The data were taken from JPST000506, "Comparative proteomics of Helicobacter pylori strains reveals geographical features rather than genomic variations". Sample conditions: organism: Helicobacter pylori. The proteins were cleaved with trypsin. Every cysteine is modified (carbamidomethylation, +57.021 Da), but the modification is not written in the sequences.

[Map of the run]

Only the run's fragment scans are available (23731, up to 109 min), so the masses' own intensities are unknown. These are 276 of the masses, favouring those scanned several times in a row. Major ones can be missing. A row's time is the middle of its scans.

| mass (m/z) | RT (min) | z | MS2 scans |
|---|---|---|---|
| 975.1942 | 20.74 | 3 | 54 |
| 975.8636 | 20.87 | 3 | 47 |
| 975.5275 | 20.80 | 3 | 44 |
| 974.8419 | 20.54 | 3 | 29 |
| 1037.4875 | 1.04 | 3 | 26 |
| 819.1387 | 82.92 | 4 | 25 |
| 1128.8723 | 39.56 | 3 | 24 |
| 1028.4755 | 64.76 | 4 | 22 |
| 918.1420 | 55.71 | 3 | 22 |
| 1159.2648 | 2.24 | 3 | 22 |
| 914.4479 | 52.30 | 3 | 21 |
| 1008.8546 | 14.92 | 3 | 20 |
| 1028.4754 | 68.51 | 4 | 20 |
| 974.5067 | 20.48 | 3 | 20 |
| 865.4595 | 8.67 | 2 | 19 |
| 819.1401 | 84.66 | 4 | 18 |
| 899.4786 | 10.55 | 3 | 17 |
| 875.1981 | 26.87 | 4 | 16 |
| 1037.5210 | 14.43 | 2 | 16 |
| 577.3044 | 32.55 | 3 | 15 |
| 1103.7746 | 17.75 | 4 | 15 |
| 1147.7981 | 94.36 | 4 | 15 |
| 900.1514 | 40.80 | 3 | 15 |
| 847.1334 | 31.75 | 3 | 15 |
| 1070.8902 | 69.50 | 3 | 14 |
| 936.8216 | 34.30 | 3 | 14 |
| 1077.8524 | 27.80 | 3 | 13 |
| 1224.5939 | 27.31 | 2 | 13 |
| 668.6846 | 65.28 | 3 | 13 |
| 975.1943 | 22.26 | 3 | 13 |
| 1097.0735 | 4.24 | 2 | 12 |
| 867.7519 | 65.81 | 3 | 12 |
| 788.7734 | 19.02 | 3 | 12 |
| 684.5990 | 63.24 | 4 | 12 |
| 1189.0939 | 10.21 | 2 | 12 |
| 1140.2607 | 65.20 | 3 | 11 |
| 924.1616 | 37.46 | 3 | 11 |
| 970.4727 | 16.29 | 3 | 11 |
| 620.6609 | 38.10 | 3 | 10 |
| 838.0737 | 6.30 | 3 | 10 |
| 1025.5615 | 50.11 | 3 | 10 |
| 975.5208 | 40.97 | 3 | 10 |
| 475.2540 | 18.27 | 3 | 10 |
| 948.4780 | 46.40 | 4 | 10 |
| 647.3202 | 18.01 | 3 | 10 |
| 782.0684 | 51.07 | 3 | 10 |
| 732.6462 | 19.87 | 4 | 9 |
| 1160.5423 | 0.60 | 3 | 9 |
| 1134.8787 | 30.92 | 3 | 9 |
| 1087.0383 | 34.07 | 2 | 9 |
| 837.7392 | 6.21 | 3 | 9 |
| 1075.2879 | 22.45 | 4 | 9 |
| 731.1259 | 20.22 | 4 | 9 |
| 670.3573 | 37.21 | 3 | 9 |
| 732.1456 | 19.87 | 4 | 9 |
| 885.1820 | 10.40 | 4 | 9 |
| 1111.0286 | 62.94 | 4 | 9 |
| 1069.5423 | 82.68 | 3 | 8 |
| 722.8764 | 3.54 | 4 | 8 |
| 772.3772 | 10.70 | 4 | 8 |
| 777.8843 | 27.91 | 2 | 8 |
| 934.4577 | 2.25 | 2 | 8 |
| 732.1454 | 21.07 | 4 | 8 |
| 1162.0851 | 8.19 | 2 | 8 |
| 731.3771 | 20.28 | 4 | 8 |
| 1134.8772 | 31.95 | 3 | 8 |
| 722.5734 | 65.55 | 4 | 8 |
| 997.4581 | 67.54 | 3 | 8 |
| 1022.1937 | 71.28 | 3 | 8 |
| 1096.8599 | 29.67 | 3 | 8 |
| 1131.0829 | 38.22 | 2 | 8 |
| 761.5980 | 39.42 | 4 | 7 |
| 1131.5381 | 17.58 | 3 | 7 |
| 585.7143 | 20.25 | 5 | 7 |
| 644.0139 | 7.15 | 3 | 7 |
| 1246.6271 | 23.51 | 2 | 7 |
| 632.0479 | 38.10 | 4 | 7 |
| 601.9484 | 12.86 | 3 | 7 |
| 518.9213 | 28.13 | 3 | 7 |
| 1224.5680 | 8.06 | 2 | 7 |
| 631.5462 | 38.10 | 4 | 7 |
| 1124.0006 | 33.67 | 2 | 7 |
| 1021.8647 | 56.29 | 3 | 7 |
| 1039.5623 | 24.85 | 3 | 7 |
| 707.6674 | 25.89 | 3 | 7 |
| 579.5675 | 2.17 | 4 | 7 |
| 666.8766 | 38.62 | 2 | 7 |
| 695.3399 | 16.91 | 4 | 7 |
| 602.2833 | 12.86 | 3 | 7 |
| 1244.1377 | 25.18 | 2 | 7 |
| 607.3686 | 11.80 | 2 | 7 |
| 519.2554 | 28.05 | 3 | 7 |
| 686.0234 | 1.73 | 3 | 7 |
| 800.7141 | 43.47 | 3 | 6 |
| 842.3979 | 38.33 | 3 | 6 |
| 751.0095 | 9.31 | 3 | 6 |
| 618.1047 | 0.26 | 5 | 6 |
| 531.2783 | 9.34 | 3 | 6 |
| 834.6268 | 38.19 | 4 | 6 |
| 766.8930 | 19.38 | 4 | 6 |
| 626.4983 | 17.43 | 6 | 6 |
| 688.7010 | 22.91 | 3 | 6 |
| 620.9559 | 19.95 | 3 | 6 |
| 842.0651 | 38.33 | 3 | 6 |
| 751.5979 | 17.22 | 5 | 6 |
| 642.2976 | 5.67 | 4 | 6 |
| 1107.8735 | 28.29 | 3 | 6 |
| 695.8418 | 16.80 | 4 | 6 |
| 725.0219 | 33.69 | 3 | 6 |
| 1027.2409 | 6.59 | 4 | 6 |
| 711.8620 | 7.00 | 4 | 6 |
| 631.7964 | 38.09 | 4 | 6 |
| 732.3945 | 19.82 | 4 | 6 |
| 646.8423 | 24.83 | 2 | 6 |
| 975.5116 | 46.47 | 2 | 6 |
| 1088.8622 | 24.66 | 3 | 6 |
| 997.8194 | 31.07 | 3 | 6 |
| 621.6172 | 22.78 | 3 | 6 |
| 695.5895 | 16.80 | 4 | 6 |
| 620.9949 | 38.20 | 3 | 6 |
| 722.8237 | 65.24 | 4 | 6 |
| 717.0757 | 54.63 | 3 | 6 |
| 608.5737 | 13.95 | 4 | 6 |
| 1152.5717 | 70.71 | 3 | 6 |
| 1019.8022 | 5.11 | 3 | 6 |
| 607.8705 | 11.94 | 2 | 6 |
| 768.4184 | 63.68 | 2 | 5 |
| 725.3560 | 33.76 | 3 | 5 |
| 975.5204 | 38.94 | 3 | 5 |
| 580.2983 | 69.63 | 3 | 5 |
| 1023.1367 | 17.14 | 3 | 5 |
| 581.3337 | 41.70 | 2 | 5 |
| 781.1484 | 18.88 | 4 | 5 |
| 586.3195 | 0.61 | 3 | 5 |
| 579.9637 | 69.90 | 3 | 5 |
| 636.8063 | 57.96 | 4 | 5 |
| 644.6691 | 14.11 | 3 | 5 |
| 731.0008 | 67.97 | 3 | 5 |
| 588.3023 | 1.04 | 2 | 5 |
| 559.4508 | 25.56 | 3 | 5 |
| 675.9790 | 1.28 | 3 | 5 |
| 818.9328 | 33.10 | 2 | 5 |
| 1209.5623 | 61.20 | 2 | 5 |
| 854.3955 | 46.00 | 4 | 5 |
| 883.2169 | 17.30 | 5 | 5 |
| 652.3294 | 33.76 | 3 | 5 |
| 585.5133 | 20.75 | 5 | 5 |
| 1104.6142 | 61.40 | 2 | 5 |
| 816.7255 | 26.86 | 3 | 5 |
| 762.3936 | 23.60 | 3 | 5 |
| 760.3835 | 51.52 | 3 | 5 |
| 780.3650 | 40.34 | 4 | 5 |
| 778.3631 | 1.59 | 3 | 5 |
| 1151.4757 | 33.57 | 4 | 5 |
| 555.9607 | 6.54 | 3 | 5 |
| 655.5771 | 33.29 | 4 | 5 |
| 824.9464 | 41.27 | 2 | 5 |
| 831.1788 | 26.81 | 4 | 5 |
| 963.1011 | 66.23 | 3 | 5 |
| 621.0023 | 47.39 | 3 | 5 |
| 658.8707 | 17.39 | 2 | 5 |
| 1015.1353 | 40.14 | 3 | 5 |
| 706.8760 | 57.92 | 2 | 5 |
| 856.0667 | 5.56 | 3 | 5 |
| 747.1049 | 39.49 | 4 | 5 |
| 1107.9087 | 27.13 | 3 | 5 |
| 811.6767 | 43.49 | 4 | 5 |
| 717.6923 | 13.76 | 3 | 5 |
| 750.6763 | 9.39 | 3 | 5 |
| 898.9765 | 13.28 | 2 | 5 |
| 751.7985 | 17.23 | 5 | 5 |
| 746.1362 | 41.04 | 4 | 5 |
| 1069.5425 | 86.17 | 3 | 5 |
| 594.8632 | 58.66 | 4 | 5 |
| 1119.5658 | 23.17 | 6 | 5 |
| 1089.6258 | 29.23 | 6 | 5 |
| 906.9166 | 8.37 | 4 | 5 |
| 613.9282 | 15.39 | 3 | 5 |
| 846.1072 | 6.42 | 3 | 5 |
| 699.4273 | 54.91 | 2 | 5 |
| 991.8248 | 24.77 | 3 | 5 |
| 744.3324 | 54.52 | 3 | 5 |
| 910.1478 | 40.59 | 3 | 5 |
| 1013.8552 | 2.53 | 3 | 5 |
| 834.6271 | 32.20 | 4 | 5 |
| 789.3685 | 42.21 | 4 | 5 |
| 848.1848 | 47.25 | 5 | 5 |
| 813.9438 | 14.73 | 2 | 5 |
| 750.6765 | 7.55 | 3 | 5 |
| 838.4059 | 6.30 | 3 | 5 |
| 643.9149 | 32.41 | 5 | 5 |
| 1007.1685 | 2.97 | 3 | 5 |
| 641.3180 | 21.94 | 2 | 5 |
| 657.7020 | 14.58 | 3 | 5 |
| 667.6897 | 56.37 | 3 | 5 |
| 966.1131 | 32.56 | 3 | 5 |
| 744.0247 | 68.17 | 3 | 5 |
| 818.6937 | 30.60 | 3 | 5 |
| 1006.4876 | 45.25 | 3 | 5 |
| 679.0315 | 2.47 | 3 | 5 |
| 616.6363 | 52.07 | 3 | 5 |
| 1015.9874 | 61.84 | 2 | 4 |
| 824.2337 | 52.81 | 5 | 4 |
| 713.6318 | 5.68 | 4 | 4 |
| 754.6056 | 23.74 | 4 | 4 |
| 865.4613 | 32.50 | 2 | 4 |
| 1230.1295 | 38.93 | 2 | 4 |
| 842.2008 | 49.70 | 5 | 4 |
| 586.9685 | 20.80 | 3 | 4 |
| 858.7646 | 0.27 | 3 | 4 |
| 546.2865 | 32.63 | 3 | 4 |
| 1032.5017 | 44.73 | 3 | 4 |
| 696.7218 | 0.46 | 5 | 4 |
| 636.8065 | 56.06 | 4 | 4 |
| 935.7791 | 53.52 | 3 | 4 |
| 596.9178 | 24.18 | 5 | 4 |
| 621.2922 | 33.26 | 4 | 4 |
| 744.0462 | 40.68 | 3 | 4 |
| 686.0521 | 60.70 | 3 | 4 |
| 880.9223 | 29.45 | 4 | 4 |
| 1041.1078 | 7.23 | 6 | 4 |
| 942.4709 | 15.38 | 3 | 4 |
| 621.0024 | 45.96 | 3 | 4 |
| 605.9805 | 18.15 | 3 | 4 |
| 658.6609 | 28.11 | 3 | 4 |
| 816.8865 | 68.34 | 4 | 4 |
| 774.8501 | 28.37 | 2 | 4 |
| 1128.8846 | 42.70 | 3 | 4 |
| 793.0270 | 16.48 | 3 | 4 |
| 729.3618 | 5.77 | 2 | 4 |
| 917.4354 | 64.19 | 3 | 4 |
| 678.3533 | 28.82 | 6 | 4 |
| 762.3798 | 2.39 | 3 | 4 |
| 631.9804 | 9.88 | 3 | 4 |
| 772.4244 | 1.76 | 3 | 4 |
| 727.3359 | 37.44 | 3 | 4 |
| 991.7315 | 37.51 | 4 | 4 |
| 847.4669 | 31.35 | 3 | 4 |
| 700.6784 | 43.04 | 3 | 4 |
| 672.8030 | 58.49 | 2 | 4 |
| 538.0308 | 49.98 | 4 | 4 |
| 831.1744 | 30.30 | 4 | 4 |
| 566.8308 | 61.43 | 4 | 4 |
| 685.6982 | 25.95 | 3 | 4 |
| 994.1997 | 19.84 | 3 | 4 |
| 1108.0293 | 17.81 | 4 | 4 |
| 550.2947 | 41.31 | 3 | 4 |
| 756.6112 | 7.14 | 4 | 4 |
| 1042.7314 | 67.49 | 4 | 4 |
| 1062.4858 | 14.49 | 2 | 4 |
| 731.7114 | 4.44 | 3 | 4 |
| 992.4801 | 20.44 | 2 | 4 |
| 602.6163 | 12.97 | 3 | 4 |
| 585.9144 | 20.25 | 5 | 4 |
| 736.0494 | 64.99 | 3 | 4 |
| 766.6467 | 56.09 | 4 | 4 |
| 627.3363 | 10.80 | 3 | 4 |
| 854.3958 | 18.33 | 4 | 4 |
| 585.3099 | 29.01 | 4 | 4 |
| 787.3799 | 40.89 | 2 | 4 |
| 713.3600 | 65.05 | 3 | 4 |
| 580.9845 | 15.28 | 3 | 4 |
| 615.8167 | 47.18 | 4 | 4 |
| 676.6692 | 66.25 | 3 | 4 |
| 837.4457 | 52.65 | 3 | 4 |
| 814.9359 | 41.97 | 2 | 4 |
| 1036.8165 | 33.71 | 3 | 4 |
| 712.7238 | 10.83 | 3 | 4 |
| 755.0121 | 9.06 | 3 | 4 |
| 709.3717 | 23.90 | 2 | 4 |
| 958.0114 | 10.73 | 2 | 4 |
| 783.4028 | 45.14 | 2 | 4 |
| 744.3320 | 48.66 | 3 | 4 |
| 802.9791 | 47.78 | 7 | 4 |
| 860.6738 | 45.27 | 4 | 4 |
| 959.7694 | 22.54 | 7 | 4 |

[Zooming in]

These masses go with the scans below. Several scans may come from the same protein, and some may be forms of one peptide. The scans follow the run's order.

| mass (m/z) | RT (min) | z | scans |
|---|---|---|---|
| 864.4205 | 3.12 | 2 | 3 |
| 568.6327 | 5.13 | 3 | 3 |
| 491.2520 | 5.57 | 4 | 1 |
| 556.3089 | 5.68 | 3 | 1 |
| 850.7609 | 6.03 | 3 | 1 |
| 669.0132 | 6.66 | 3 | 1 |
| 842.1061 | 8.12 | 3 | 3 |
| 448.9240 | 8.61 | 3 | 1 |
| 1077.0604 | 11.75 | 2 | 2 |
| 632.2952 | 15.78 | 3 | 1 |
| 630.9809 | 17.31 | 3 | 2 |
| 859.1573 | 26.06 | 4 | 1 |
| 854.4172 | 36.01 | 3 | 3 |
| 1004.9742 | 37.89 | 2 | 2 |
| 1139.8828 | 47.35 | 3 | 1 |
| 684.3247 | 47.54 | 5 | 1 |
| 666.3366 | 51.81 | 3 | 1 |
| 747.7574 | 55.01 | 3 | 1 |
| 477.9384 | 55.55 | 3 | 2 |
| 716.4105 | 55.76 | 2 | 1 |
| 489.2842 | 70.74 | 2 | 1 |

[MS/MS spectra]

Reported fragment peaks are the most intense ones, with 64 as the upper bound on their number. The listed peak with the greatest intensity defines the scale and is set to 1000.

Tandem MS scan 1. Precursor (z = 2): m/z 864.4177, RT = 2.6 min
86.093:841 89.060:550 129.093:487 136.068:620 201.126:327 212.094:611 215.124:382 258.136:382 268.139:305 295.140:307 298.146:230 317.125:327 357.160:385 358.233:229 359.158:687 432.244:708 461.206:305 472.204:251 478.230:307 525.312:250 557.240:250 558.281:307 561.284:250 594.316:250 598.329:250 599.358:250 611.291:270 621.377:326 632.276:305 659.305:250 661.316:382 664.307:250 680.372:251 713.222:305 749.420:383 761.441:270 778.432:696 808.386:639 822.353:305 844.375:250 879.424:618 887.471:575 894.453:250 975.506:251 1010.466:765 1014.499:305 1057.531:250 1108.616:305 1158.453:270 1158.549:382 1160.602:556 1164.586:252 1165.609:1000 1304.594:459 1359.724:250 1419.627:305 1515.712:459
Candidate: LVPNFFMAFNDASVR - 90%
What each peak is:
L/I immonium 86.093
y9 1010.466
y4 432.244
y7 808.386
y8 879.424
y11 1304.594
y13 1515.712
y6 661.316

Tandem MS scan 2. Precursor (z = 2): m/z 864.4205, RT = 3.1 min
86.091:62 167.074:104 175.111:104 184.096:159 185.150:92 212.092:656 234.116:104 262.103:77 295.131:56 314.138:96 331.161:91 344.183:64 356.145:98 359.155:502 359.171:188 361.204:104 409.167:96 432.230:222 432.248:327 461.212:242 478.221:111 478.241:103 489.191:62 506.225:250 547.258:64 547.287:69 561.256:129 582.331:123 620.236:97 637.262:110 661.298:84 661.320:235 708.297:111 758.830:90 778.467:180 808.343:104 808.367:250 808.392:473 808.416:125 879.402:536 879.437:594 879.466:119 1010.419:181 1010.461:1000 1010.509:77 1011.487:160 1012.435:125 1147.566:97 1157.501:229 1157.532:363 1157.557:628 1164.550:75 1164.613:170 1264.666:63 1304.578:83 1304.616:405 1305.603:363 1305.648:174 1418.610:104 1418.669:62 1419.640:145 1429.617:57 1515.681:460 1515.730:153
The same precursor as scan 1. Shared peaks include scan 1's y4, y6, y7, y8, y9, y11 and y13.
Candidate: LVPNFFMAFNDASVR - 99%
What each peak is:
y9 1010.461
y8 879.437
y7 808.392
y13 1515.681
y11 1304.616
y10 1157.532
y4 432.248
y6 661.320
int PNF 359.171
b10-NH3 1164.550
y5 547.287
y12 1418.669

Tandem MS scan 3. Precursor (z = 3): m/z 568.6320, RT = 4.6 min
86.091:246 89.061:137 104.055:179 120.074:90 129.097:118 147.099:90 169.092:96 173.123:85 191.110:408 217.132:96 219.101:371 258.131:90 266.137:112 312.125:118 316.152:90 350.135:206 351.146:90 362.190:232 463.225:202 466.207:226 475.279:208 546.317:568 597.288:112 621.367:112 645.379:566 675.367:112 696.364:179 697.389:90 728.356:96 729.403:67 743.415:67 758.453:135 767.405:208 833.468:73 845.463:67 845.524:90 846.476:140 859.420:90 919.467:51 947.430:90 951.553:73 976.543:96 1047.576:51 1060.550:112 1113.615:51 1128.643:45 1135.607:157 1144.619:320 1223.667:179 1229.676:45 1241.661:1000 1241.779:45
Candidate: AFMLPPAMSLVALSQK - 90%
What each peak is:
y12 1241.661
y5 546.317
y6 645.379
y11 1144.619
y4 475.279
b4 463.225
M immonium 104.055
y12-H2O 1223.667
y9 976.543
y8 845.524
b8 859.420
y14^2 743.415
y10 1047.576

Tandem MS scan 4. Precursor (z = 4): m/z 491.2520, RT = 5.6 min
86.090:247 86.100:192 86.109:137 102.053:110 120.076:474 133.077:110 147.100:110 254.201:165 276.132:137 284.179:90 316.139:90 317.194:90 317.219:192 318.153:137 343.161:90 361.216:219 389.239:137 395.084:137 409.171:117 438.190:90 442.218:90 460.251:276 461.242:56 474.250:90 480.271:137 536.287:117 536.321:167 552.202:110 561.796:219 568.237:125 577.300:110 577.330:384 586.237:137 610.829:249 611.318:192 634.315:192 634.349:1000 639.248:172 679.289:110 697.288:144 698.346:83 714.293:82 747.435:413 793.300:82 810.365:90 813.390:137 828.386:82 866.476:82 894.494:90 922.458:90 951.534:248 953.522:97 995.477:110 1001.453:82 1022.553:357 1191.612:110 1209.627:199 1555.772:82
Candidate: EDLNNAGLIAGFIGPYGLK - 99%
What each peak is:
y6 634.349
y7 747.435
y5 577.330
y10 1022.553
y9 951.534
y3 317.219
b7-NH3 697.288
y4 480.271
int AGF 276.132
b5 586.237
b5-H2O 568.237
a1 102.053
b9-H2O 922.458
b8-NH3 810.365
y8 894.494
b7 714.293

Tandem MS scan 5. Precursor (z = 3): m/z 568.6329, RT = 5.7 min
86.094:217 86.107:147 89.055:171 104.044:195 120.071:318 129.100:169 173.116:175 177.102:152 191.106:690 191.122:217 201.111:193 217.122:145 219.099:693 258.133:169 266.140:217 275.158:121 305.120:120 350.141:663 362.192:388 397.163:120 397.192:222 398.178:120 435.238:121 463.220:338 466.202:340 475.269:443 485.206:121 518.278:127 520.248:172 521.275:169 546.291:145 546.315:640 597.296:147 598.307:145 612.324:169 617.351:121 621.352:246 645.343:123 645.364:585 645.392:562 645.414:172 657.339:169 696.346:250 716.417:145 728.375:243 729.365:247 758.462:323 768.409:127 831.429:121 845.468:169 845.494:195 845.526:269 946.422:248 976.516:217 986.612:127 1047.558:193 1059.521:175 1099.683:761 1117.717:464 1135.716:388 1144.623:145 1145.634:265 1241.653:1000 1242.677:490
The same precursor as scan 3. The peaks in common include that scan's y5, y6, y10, y11 and y12.
Candidate: AFMLPPAMSLVALSQK - 99%
What each peak is:
y12 1241.653
y5 546.315
y6 645.392
y3 362.192
y7 758.462
b9 946.422
y12^2 621.352
b7 728.375
L/I immonium 86.094
y8 845.494
y10 1047.558
b10 1059.521
b6 657.339
y1-H2O 129.100
y12-H2O^2 612.324
y11 1144.623

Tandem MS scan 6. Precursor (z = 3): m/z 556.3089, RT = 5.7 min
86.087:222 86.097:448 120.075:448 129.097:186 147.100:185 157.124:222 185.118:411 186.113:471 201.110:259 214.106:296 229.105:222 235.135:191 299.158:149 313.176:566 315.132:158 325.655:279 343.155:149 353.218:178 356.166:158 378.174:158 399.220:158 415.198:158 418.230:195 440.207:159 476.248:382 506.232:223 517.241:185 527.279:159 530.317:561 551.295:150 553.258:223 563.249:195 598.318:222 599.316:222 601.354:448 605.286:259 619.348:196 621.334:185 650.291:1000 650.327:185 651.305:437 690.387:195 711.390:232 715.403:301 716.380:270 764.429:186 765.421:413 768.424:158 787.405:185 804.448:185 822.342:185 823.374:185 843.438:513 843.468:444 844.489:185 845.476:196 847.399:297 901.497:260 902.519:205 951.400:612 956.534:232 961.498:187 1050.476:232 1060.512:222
Candidate: ALNALN[+0.9840]IIGANALELR - 20%; alternatively ALNALN[+0.9840]LLGANALELR - 20%; alternatively ALN[+0.9840]ALNIIGANALELR - 15%; alternatively something else - 45%
What each peak is (first sequence):
y4 530.317
L/I immonium 86.097
y5 601.354
y8 843.468
y6 715.403
b7 711.390
y9 956.534
b6 598.318
y7-H2O 768.424

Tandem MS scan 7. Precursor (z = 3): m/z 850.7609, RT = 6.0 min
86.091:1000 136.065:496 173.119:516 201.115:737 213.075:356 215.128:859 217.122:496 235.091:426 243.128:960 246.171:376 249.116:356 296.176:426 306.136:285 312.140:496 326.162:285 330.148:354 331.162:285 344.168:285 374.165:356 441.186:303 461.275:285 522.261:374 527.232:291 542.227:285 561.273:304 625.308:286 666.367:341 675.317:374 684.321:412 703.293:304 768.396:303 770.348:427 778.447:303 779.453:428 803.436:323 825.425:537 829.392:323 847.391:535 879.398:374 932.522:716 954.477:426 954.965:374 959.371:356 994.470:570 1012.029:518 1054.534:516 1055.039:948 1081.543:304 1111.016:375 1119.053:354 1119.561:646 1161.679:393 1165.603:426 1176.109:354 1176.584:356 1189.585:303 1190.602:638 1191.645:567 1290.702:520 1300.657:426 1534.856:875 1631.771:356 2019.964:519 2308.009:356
Candidate: LSLESLEEDPFETKETLETLVK - 90%
What each peak is:
y18^2 M+1 1055.039
y13 1534.856
y8 932.522
y19^2 M+1 1119.561
y14^2 825.425
y11 1290.702
y18^2 1054.534
y16^2 954.477
y10 1161.679
y19^2 1119.053

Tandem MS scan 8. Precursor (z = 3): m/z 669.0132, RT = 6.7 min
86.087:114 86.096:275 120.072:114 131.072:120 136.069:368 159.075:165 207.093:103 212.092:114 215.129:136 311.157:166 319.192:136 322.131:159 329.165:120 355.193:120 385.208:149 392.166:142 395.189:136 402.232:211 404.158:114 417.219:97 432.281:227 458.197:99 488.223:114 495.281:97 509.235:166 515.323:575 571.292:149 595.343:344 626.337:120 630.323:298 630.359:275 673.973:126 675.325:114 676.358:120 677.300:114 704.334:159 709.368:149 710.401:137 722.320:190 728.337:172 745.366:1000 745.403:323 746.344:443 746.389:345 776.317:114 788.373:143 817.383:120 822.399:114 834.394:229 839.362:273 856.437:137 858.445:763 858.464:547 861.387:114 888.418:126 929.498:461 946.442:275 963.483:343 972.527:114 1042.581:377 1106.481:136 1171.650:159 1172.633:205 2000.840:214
Candidate: STYALNALELALNDLDLR - 50%; alternatively something else - 50%
What each peak is:
y7 858.464
y8 929.498
y9 1042.581
b9 963.483
L/I immonium 86.096
b9-NH3 946.442
b7-NH3 704.334
y10 1171.650

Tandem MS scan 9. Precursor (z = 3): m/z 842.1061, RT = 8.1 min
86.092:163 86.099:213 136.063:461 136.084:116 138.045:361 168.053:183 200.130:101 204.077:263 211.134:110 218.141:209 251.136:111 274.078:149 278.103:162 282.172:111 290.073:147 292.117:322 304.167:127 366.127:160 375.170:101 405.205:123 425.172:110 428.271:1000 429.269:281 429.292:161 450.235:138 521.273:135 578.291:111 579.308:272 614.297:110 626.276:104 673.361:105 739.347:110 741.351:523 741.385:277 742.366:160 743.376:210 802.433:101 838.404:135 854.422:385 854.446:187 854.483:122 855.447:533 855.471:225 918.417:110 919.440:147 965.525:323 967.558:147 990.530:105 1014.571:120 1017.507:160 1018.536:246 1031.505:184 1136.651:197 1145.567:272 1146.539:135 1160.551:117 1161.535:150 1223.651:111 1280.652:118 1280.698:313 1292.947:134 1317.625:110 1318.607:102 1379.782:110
Candidate: no confident match

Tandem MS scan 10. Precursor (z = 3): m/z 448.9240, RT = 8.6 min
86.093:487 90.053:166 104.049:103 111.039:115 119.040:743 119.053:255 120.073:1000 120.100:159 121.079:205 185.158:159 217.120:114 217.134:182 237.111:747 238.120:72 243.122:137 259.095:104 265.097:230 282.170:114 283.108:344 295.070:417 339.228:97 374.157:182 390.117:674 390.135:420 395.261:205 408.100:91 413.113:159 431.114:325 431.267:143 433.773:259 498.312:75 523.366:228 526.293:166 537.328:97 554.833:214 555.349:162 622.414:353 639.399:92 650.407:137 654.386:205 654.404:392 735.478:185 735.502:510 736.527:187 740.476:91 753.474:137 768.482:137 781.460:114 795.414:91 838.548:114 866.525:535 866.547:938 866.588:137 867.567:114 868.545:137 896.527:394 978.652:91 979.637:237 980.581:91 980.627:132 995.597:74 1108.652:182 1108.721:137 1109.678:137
Candidate: LVKPIALMIEFA - 90%
What each peak is:
b8 866.547
b7 735.502
L/I immonium 86.093
b6 622.414
b8^2 433.773
b9 979.637
b10^2 554.833
b10 1108.652
y1 90.053
a8 838.548
M immonium 104.049

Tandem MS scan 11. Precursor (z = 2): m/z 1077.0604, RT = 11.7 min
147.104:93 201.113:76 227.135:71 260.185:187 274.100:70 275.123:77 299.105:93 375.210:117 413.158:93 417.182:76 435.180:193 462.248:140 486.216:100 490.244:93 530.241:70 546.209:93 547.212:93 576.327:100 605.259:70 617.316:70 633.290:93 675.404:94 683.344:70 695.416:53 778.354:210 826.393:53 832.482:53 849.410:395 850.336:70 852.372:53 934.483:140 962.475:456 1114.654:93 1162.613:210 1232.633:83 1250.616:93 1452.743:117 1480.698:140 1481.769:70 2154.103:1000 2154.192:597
Candidate: RYDELTALLSSTEVISDIK - 60%; alternatively something else - 40%
What each peak is:
b8 962.475
b7 849.410
b10 1162.613
y4 462.248
b4-NH3 547.212
b11-NH3 1232.633
b3-H2O 417.182

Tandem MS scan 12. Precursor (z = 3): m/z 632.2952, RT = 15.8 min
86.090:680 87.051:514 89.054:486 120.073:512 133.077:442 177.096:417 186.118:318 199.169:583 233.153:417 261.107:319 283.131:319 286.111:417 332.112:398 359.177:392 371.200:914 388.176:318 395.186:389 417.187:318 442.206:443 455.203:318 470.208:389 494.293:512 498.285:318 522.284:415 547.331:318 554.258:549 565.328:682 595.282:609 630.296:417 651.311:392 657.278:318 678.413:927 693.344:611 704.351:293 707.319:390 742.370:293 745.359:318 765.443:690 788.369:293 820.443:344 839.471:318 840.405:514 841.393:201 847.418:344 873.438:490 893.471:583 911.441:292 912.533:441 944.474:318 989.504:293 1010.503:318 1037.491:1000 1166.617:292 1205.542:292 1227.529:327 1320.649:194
Candidate: FAYGGVCNNFSIASFLK - 90%
What each peak is:
y6 678.413
y7 765.443
y5 565.328
b6 595.282
y4 494.293

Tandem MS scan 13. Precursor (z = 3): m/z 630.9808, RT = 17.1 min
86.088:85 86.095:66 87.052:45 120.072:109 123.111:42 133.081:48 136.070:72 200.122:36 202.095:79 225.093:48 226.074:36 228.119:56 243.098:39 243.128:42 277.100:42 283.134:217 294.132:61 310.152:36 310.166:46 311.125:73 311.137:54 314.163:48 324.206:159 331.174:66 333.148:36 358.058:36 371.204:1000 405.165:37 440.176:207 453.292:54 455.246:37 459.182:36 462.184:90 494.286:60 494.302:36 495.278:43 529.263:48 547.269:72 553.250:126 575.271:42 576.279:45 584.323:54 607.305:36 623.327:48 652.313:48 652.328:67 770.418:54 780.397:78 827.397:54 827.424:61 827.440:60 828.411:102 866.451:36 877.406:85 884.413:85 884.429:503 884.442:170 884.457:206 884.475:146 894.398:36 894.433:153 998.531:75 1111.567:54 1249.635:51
Candidate: YFELVQNLGGFEALYK - 99%
What each peak is:
b3 440.176
y8 884.457
b7 894.433
b7-NH3 877.406
b6 780.397
b5 652.328
L/I immonium 86.095
y7 827.424
y6 770.418
b2 311.137
y10 1111.567
y8-H2O 866.451
y4 494.302

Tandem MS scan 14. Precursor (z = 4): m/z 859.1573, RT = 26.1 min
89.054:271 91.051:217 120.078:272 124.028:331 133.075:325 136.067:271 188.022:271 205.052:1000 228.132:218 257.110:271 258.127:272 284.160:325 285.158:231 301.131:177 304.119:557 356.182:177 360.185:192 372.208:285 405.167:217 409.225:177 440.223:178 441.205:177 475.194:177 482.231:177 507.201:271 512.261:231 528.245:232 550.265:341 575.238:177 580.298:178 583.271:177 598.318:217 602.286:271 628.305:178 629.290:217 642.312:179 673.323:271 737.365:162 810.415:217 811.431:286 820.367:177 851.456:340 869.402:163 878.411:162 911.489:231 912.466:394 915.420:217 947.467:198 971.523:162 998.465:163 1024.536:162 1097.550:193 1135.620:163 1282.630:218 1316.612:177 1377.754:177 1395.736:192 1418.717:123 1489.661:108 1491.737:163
Candidate: GM[+15.9949]VLGQALDCYFENTPLNLEQLTFLHEHK - 90%
What each peak is:
y4 550.265
y14-NH3^2 851.456
y13^2 811.431
F immonium 120.078
b6 602.286
b7 673.323
y6 810.415
y12-NH3 1491.737
y18^3 737.365
y8 1024.536

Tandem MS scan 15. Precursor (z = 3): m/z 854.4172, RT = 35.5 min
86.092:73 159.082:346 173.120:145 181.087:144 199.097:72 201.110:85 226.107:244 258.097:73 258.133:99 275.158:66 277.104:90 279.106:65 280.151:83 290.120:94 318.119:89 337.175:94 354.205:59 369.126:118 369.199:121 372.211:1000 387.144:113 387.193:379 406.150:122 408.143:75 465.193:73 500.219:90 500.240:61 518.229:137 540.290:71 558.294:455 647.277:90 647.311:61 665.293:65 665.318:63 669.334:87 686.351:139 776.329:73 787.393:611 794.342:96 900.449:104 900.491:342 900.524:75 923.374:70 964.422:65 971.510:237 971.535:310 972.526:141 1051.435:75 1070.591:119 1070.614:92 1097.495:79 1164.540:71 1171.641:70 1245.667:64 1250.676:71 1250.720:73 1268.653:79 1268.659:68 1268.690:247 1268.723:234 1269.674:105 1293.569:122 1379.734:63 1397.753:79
Candidate: SLWM[+15.9949]FEEQIEPAIALTQWPQK - 25%; alternatively something else - 75%
What each peak is:
y4 558.294
y7 900.491
y8 971.535
y5 686.351
b3-H2O 369.199
y5-NH3 669.334
y4-H2O 540.290

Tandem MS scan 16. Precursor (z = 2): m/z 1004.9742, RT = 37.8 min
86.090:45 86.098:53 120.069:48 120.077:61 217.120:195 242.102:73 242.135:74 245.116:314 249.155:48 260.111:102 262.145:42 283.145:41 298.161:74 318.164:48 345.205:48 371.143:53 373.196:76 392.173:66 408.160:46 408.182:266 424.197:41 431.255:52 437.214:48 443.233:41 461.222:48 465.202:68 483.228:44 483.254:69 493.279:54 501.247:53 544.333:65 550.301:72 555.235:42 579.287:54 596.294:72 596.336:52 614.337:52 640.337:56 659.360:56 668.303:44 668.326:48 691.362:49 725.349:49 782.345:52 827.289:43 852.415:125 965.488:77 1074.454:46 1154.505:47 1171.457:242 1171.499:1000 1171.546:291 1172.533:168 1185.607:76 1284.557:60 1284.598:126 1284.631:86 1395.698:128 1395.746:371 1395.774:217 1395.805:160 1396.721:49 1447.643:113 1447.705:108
Candidate: GLFPFYIPYENCYLGR - 90%
What each peak is:
y9 1171.499
y10 1284.598
y11 1447.643
F immonium 120.077
L/I immonium 86.098
y6 782.345
b6 725.349
y5 668.326
y9-NH3 1154.505
y8 1074.454
int PYENCY 827.289

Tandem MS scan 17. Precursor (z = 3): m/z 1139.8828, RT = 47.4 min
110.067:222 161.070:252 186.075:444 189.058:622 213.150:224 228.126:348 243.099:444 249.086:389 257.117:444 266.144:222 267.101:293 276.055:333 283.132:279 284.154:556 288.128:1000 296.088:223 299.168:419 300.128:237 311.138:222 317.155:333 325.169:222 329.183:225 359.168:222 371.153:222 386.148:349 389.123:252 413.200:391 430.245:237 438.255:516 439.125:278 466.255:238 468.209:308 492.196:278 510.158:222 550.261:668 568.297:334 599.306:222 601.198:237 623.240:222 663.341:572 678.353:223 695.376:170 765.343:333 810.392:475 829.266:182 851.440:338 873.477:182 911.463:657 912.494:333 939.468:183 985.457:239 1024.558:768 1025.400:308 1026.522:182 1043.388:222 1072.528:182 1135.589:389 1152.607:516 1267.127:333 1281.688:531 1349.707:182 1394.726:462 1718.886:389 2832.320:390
Candidate: GMVLGQALDCYFENTPLNLEQLTFLHEHK - 60%; alternatively something else - 40%
What each peak is:
y8 1024.558
y4 550.261
y7 911.463
y5 663.341
y9 1152.607
y11 1394.726
y23 2832.320
y9-NH3 1135.589
y14 1718.886
y14-NH3^2 851.440
b6-H2O 568.297
y20^2 1267.127
a2 161.070

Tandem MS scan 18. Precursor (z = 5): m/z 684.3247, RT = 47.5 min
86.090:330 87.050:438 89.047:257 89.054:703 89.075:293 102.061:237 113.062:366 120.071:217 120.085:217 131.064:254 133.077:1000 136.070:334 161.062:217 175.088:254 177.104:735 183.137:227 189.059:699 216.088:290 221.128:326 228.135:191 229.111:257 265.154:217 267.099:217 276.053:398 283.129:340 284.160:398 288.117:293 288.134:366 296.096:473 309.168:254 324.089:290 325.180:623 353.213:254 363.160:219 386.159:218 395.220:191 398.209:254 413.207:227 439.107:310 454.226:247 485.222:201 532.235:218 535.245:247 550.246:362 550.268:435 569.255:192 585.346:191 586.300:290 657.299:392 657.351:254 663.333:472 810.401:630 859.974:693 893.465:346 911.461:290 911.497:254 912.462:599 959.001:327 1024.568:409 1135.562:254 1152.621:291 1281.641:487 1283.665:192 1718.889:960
Candidate: GMVLGQALDCYFENTPLNLEQLTFLHEHK - 90%
What each peak is:
y14 1718.889
y14^2 859.974
y10 1281.641
y4 550.268
y8 1024.568
b3 288.134
y7-H2O 893.465
y16-NH3^2 959.001
y9 1152.621
b6 586.300
y7 911.461
b7 657.351
y9-NH3 1135.562
y3 413.207

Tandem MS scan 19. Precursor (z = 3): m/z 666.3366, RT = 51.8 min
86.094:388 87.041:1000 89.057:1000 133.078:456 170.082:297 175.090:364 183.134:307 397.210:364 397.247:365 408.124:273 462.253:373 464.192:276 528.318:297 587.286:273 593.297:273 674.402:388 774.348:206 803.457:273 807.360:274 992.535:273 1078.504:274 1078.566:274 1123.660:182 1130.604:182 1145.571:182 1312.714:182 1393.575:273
Candidate: YDELTALLSSTEVISDIK - 60%; alternatively something else - 40%
What each peak is:
L/I immonium 86.094
y6 674.402
y4 462.253
y10 1078.566
y7 803.457

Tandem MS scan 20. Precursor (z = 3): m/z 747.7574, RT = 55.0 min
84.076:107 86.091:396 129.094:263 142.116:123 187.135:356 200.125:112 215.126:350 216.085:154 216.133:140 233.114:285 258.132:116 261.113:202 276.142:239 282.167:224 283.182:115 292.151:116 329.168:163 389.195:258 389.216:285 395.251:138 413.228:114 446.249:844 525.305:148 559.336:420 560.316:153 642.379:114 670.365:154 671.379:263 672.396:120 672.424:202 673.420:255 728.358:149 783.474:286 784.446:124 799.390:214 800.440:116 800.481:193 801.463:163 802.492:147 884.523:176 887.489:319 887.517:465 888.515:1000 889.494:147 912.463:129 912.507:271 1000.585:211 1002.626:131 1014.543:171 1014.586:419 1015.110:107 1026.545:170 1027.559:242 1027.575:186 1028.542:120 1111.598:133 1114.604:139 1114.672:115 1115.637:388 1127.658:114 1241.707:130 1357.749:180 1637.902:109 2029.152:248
Candidate: ITPYKPAILENLSQLLGLEK at M+1 - 75%; alternatively ITPYKPVILESLSQLLGLEK - 15%
More than one sequence is compatible with the scan.
What each peak is (first sequence):
y8 M+1 888.515
y4 446.249
y8 887.517
y5 559.336
y7-NH3 783.474
y9 1000.585
y6 672.424
y7 800.481
b8 884.523
y12-NH3^2 670.365
b16-NH3^2 889.494
y15 1637.902

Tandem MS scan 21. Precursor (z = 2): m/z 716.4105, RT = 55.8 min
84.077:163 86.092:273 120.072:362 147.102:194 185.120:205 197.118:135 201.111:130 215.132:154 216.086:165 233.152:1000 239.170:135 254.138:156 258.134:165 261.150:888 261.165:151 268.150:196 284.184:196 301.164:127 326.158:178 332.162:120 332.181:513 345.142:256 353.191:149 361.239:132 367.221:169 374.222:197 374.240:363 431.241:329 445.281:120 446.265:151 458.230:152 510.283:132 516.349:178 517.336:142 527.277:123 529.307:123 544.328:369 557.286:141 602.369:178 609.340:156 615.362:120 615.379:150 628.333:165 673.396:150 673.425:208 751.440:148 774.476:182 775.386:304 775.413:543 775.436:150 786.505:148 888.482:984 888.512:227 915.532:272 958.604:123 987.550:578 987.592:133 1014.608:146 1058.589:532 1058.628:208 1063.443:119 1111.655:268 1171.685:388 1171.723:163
Candidate: LFLAVLCALVGQK - 99%
What each peak is:
y9 987.550
y7 775.413
y10 1058.589
y11 1171.685
b3 374.240
b8 888.512
y6 615.379
b4 445.281

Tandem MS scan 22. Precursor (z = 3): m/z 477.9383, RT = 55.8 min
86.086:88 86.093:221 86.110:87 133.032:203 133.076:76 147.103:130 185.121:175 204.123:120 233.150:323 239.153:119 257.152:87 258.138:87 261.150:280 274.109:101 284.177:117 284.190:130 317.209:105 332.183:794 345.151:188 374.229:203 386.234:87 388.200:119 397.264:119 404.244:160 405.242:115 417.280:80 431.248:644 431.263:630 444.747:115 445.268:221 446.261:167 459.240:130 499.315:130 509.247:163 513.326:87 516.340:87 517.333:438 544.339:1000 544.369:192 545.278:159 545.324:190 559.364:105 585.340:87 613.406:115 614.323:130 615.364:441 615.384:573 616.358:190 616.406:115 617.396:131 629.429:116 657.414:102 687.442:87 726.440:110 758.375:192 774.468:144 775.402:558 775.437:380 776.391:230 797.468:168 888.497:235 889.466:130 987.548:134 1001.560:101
The same neutral mass as scan 21, in a different charge state and at about the same time. The peaks in common include scan 21's b8, y6, y7 and y9.
Candidate: LFLAVLCALVGQK - 99%
What each peak is:
b5 544.339
y3 332.183
y4 431.263
y6 615.384
y7 775.402
b8 888.497
L/I immonium 86.093
b4 445.268
y7-NH3 758.375
y9 987.548
y7^2 388.200
a6 629.429
y8^2 444.747
b6 657.414
b9 1001.560
y2-NH3 258.138
a4 417.280

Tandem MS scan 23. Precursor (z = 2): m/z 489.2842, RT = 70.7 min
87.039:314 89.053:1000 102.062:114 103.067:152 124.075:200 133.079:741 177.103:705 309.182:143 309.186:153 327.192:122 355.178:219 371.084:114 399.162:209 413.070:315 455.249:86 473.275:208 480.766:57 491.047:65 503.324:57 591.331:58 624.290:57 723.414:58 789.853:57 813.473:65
Candidate: no reliable match

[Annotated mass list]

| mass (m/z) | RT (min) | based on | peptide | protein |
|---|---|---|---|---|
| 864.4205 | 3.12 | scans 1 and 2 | LVPNFFMAFNDASVR | Valyl-tRNA synthetase (A0AAE7AML4) |
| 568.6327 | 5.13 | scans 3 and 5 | AFMLPPAMSLVALSQK | Alanine--glyoxylate aminotransferase family protein (A0AB37V3W1) |
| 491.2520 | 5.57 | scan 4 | EDLNNAGLIAGFIGPYGLK | proS |
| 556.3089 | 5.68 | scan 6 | ALNALN[+0.9840]IIGANALELR (only a guess) | proS, if the peptide is right |
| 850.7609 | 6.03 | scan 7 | LSLESLEEDPFETKETLETLVK | ispDF |
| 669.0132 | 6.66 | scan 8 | STYALNALELALNDLDLR (uncertain) | Alanine--glyoxylate aminotransferase family protein (A0AB37V3W1), if the peptide is right |
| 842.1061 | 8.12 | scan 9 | not assigned | - |
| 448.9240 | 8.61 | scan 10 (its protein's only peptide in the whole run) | LVKPIALMIEFA | Ppx/GppA family phosphatase (A0AAE7P6Z5) (rests on one peptide) |
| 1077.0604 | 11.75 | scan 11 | RYDELTALLSSTEVISDIK (uncertain) | prfA, if the peptide is right |
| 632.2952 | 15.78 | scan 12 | FAYGGVCNNFSIASFLK | Valyl-tRNA synthetase (A0AAE7AML4) |
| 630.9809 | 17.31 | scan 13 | YFELVQNLGGFEALYK | a variant or close relative of Alanine--glyoxylate aminotransferase family protein (A0AB37V3W1) |
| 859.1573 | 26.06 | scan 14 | GM[+15.9949]VLGQALDCYFENTPLNLEQLTFLHEHK | Polyprenyl synthetase family protein (A0A7K1P0C9) |
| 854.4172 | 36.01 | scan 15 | SLWM[+15.9949]FEEQIEPAIALTQWPQK (only a guess) | a variant or close relative of 4Fe-4S binding protein (A0AAE7TRJ9), if the peptide is right |
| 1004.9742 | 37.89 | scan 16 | GLFPFYIPYENCYLGR | Valyl-tRNA synthetase (A0AAE7AML4) |
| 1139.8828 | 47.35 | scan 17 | GMVLGQALDCYFENTPLNLEQLTFLHEHK (uncertain) | Polyprenyl synthetase family protein (A0A7K1P0C9), if the peptide is right |
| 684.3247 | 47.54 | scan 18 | GMVLGQALDCYFENTPLNLEQLTFLHEHK | Polyprenyl synthetase family protein (A0A7K1P0C9) |
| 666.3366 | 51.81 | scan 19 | YDELTALLSSTEVISDIK (uncertain) | prfA, if the peptide is right |
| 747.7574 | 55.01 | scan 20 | ITPYKPAILENLSQLLGLEK at M+1 (uncertain) | ispDF, if the peptide is right |
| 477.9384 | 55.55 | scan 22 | LFLAVLCALVGQK | a variant or close relative of Polyprenyl synthetase family protein (A0A7K1P0C9) |
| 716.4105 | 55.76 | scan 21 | LFLAVLCALVGQK | a variant or close relative of Polyprenyl synthetase family protein (A0A7K1P0C9) |
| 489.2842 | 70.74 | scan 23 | not assigned | - |

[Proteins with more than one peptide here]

- Scans 1, 2, 12 and 16: 3 peptides of Valyl-tRNA synthetase (HK440_01010, A0AAE7AML4). These scans cover residues 39-54, 95-109 and 138-154 of its 275 residues.
- Scans 3, 5 and 13: 2 peptides of Alanine--glyoxylate aminotransferase family protein (EC547_00265, A0AB37V3W1) or of its close relatives. Scan 8 may belong here too.
- Scans 14, 18, 21 and 22: 2 peptides of Polyprenyl synthetase family protein (F7218_04520, A0A7K1P0C9) or of its close relatives. Scan 17 may belong here too.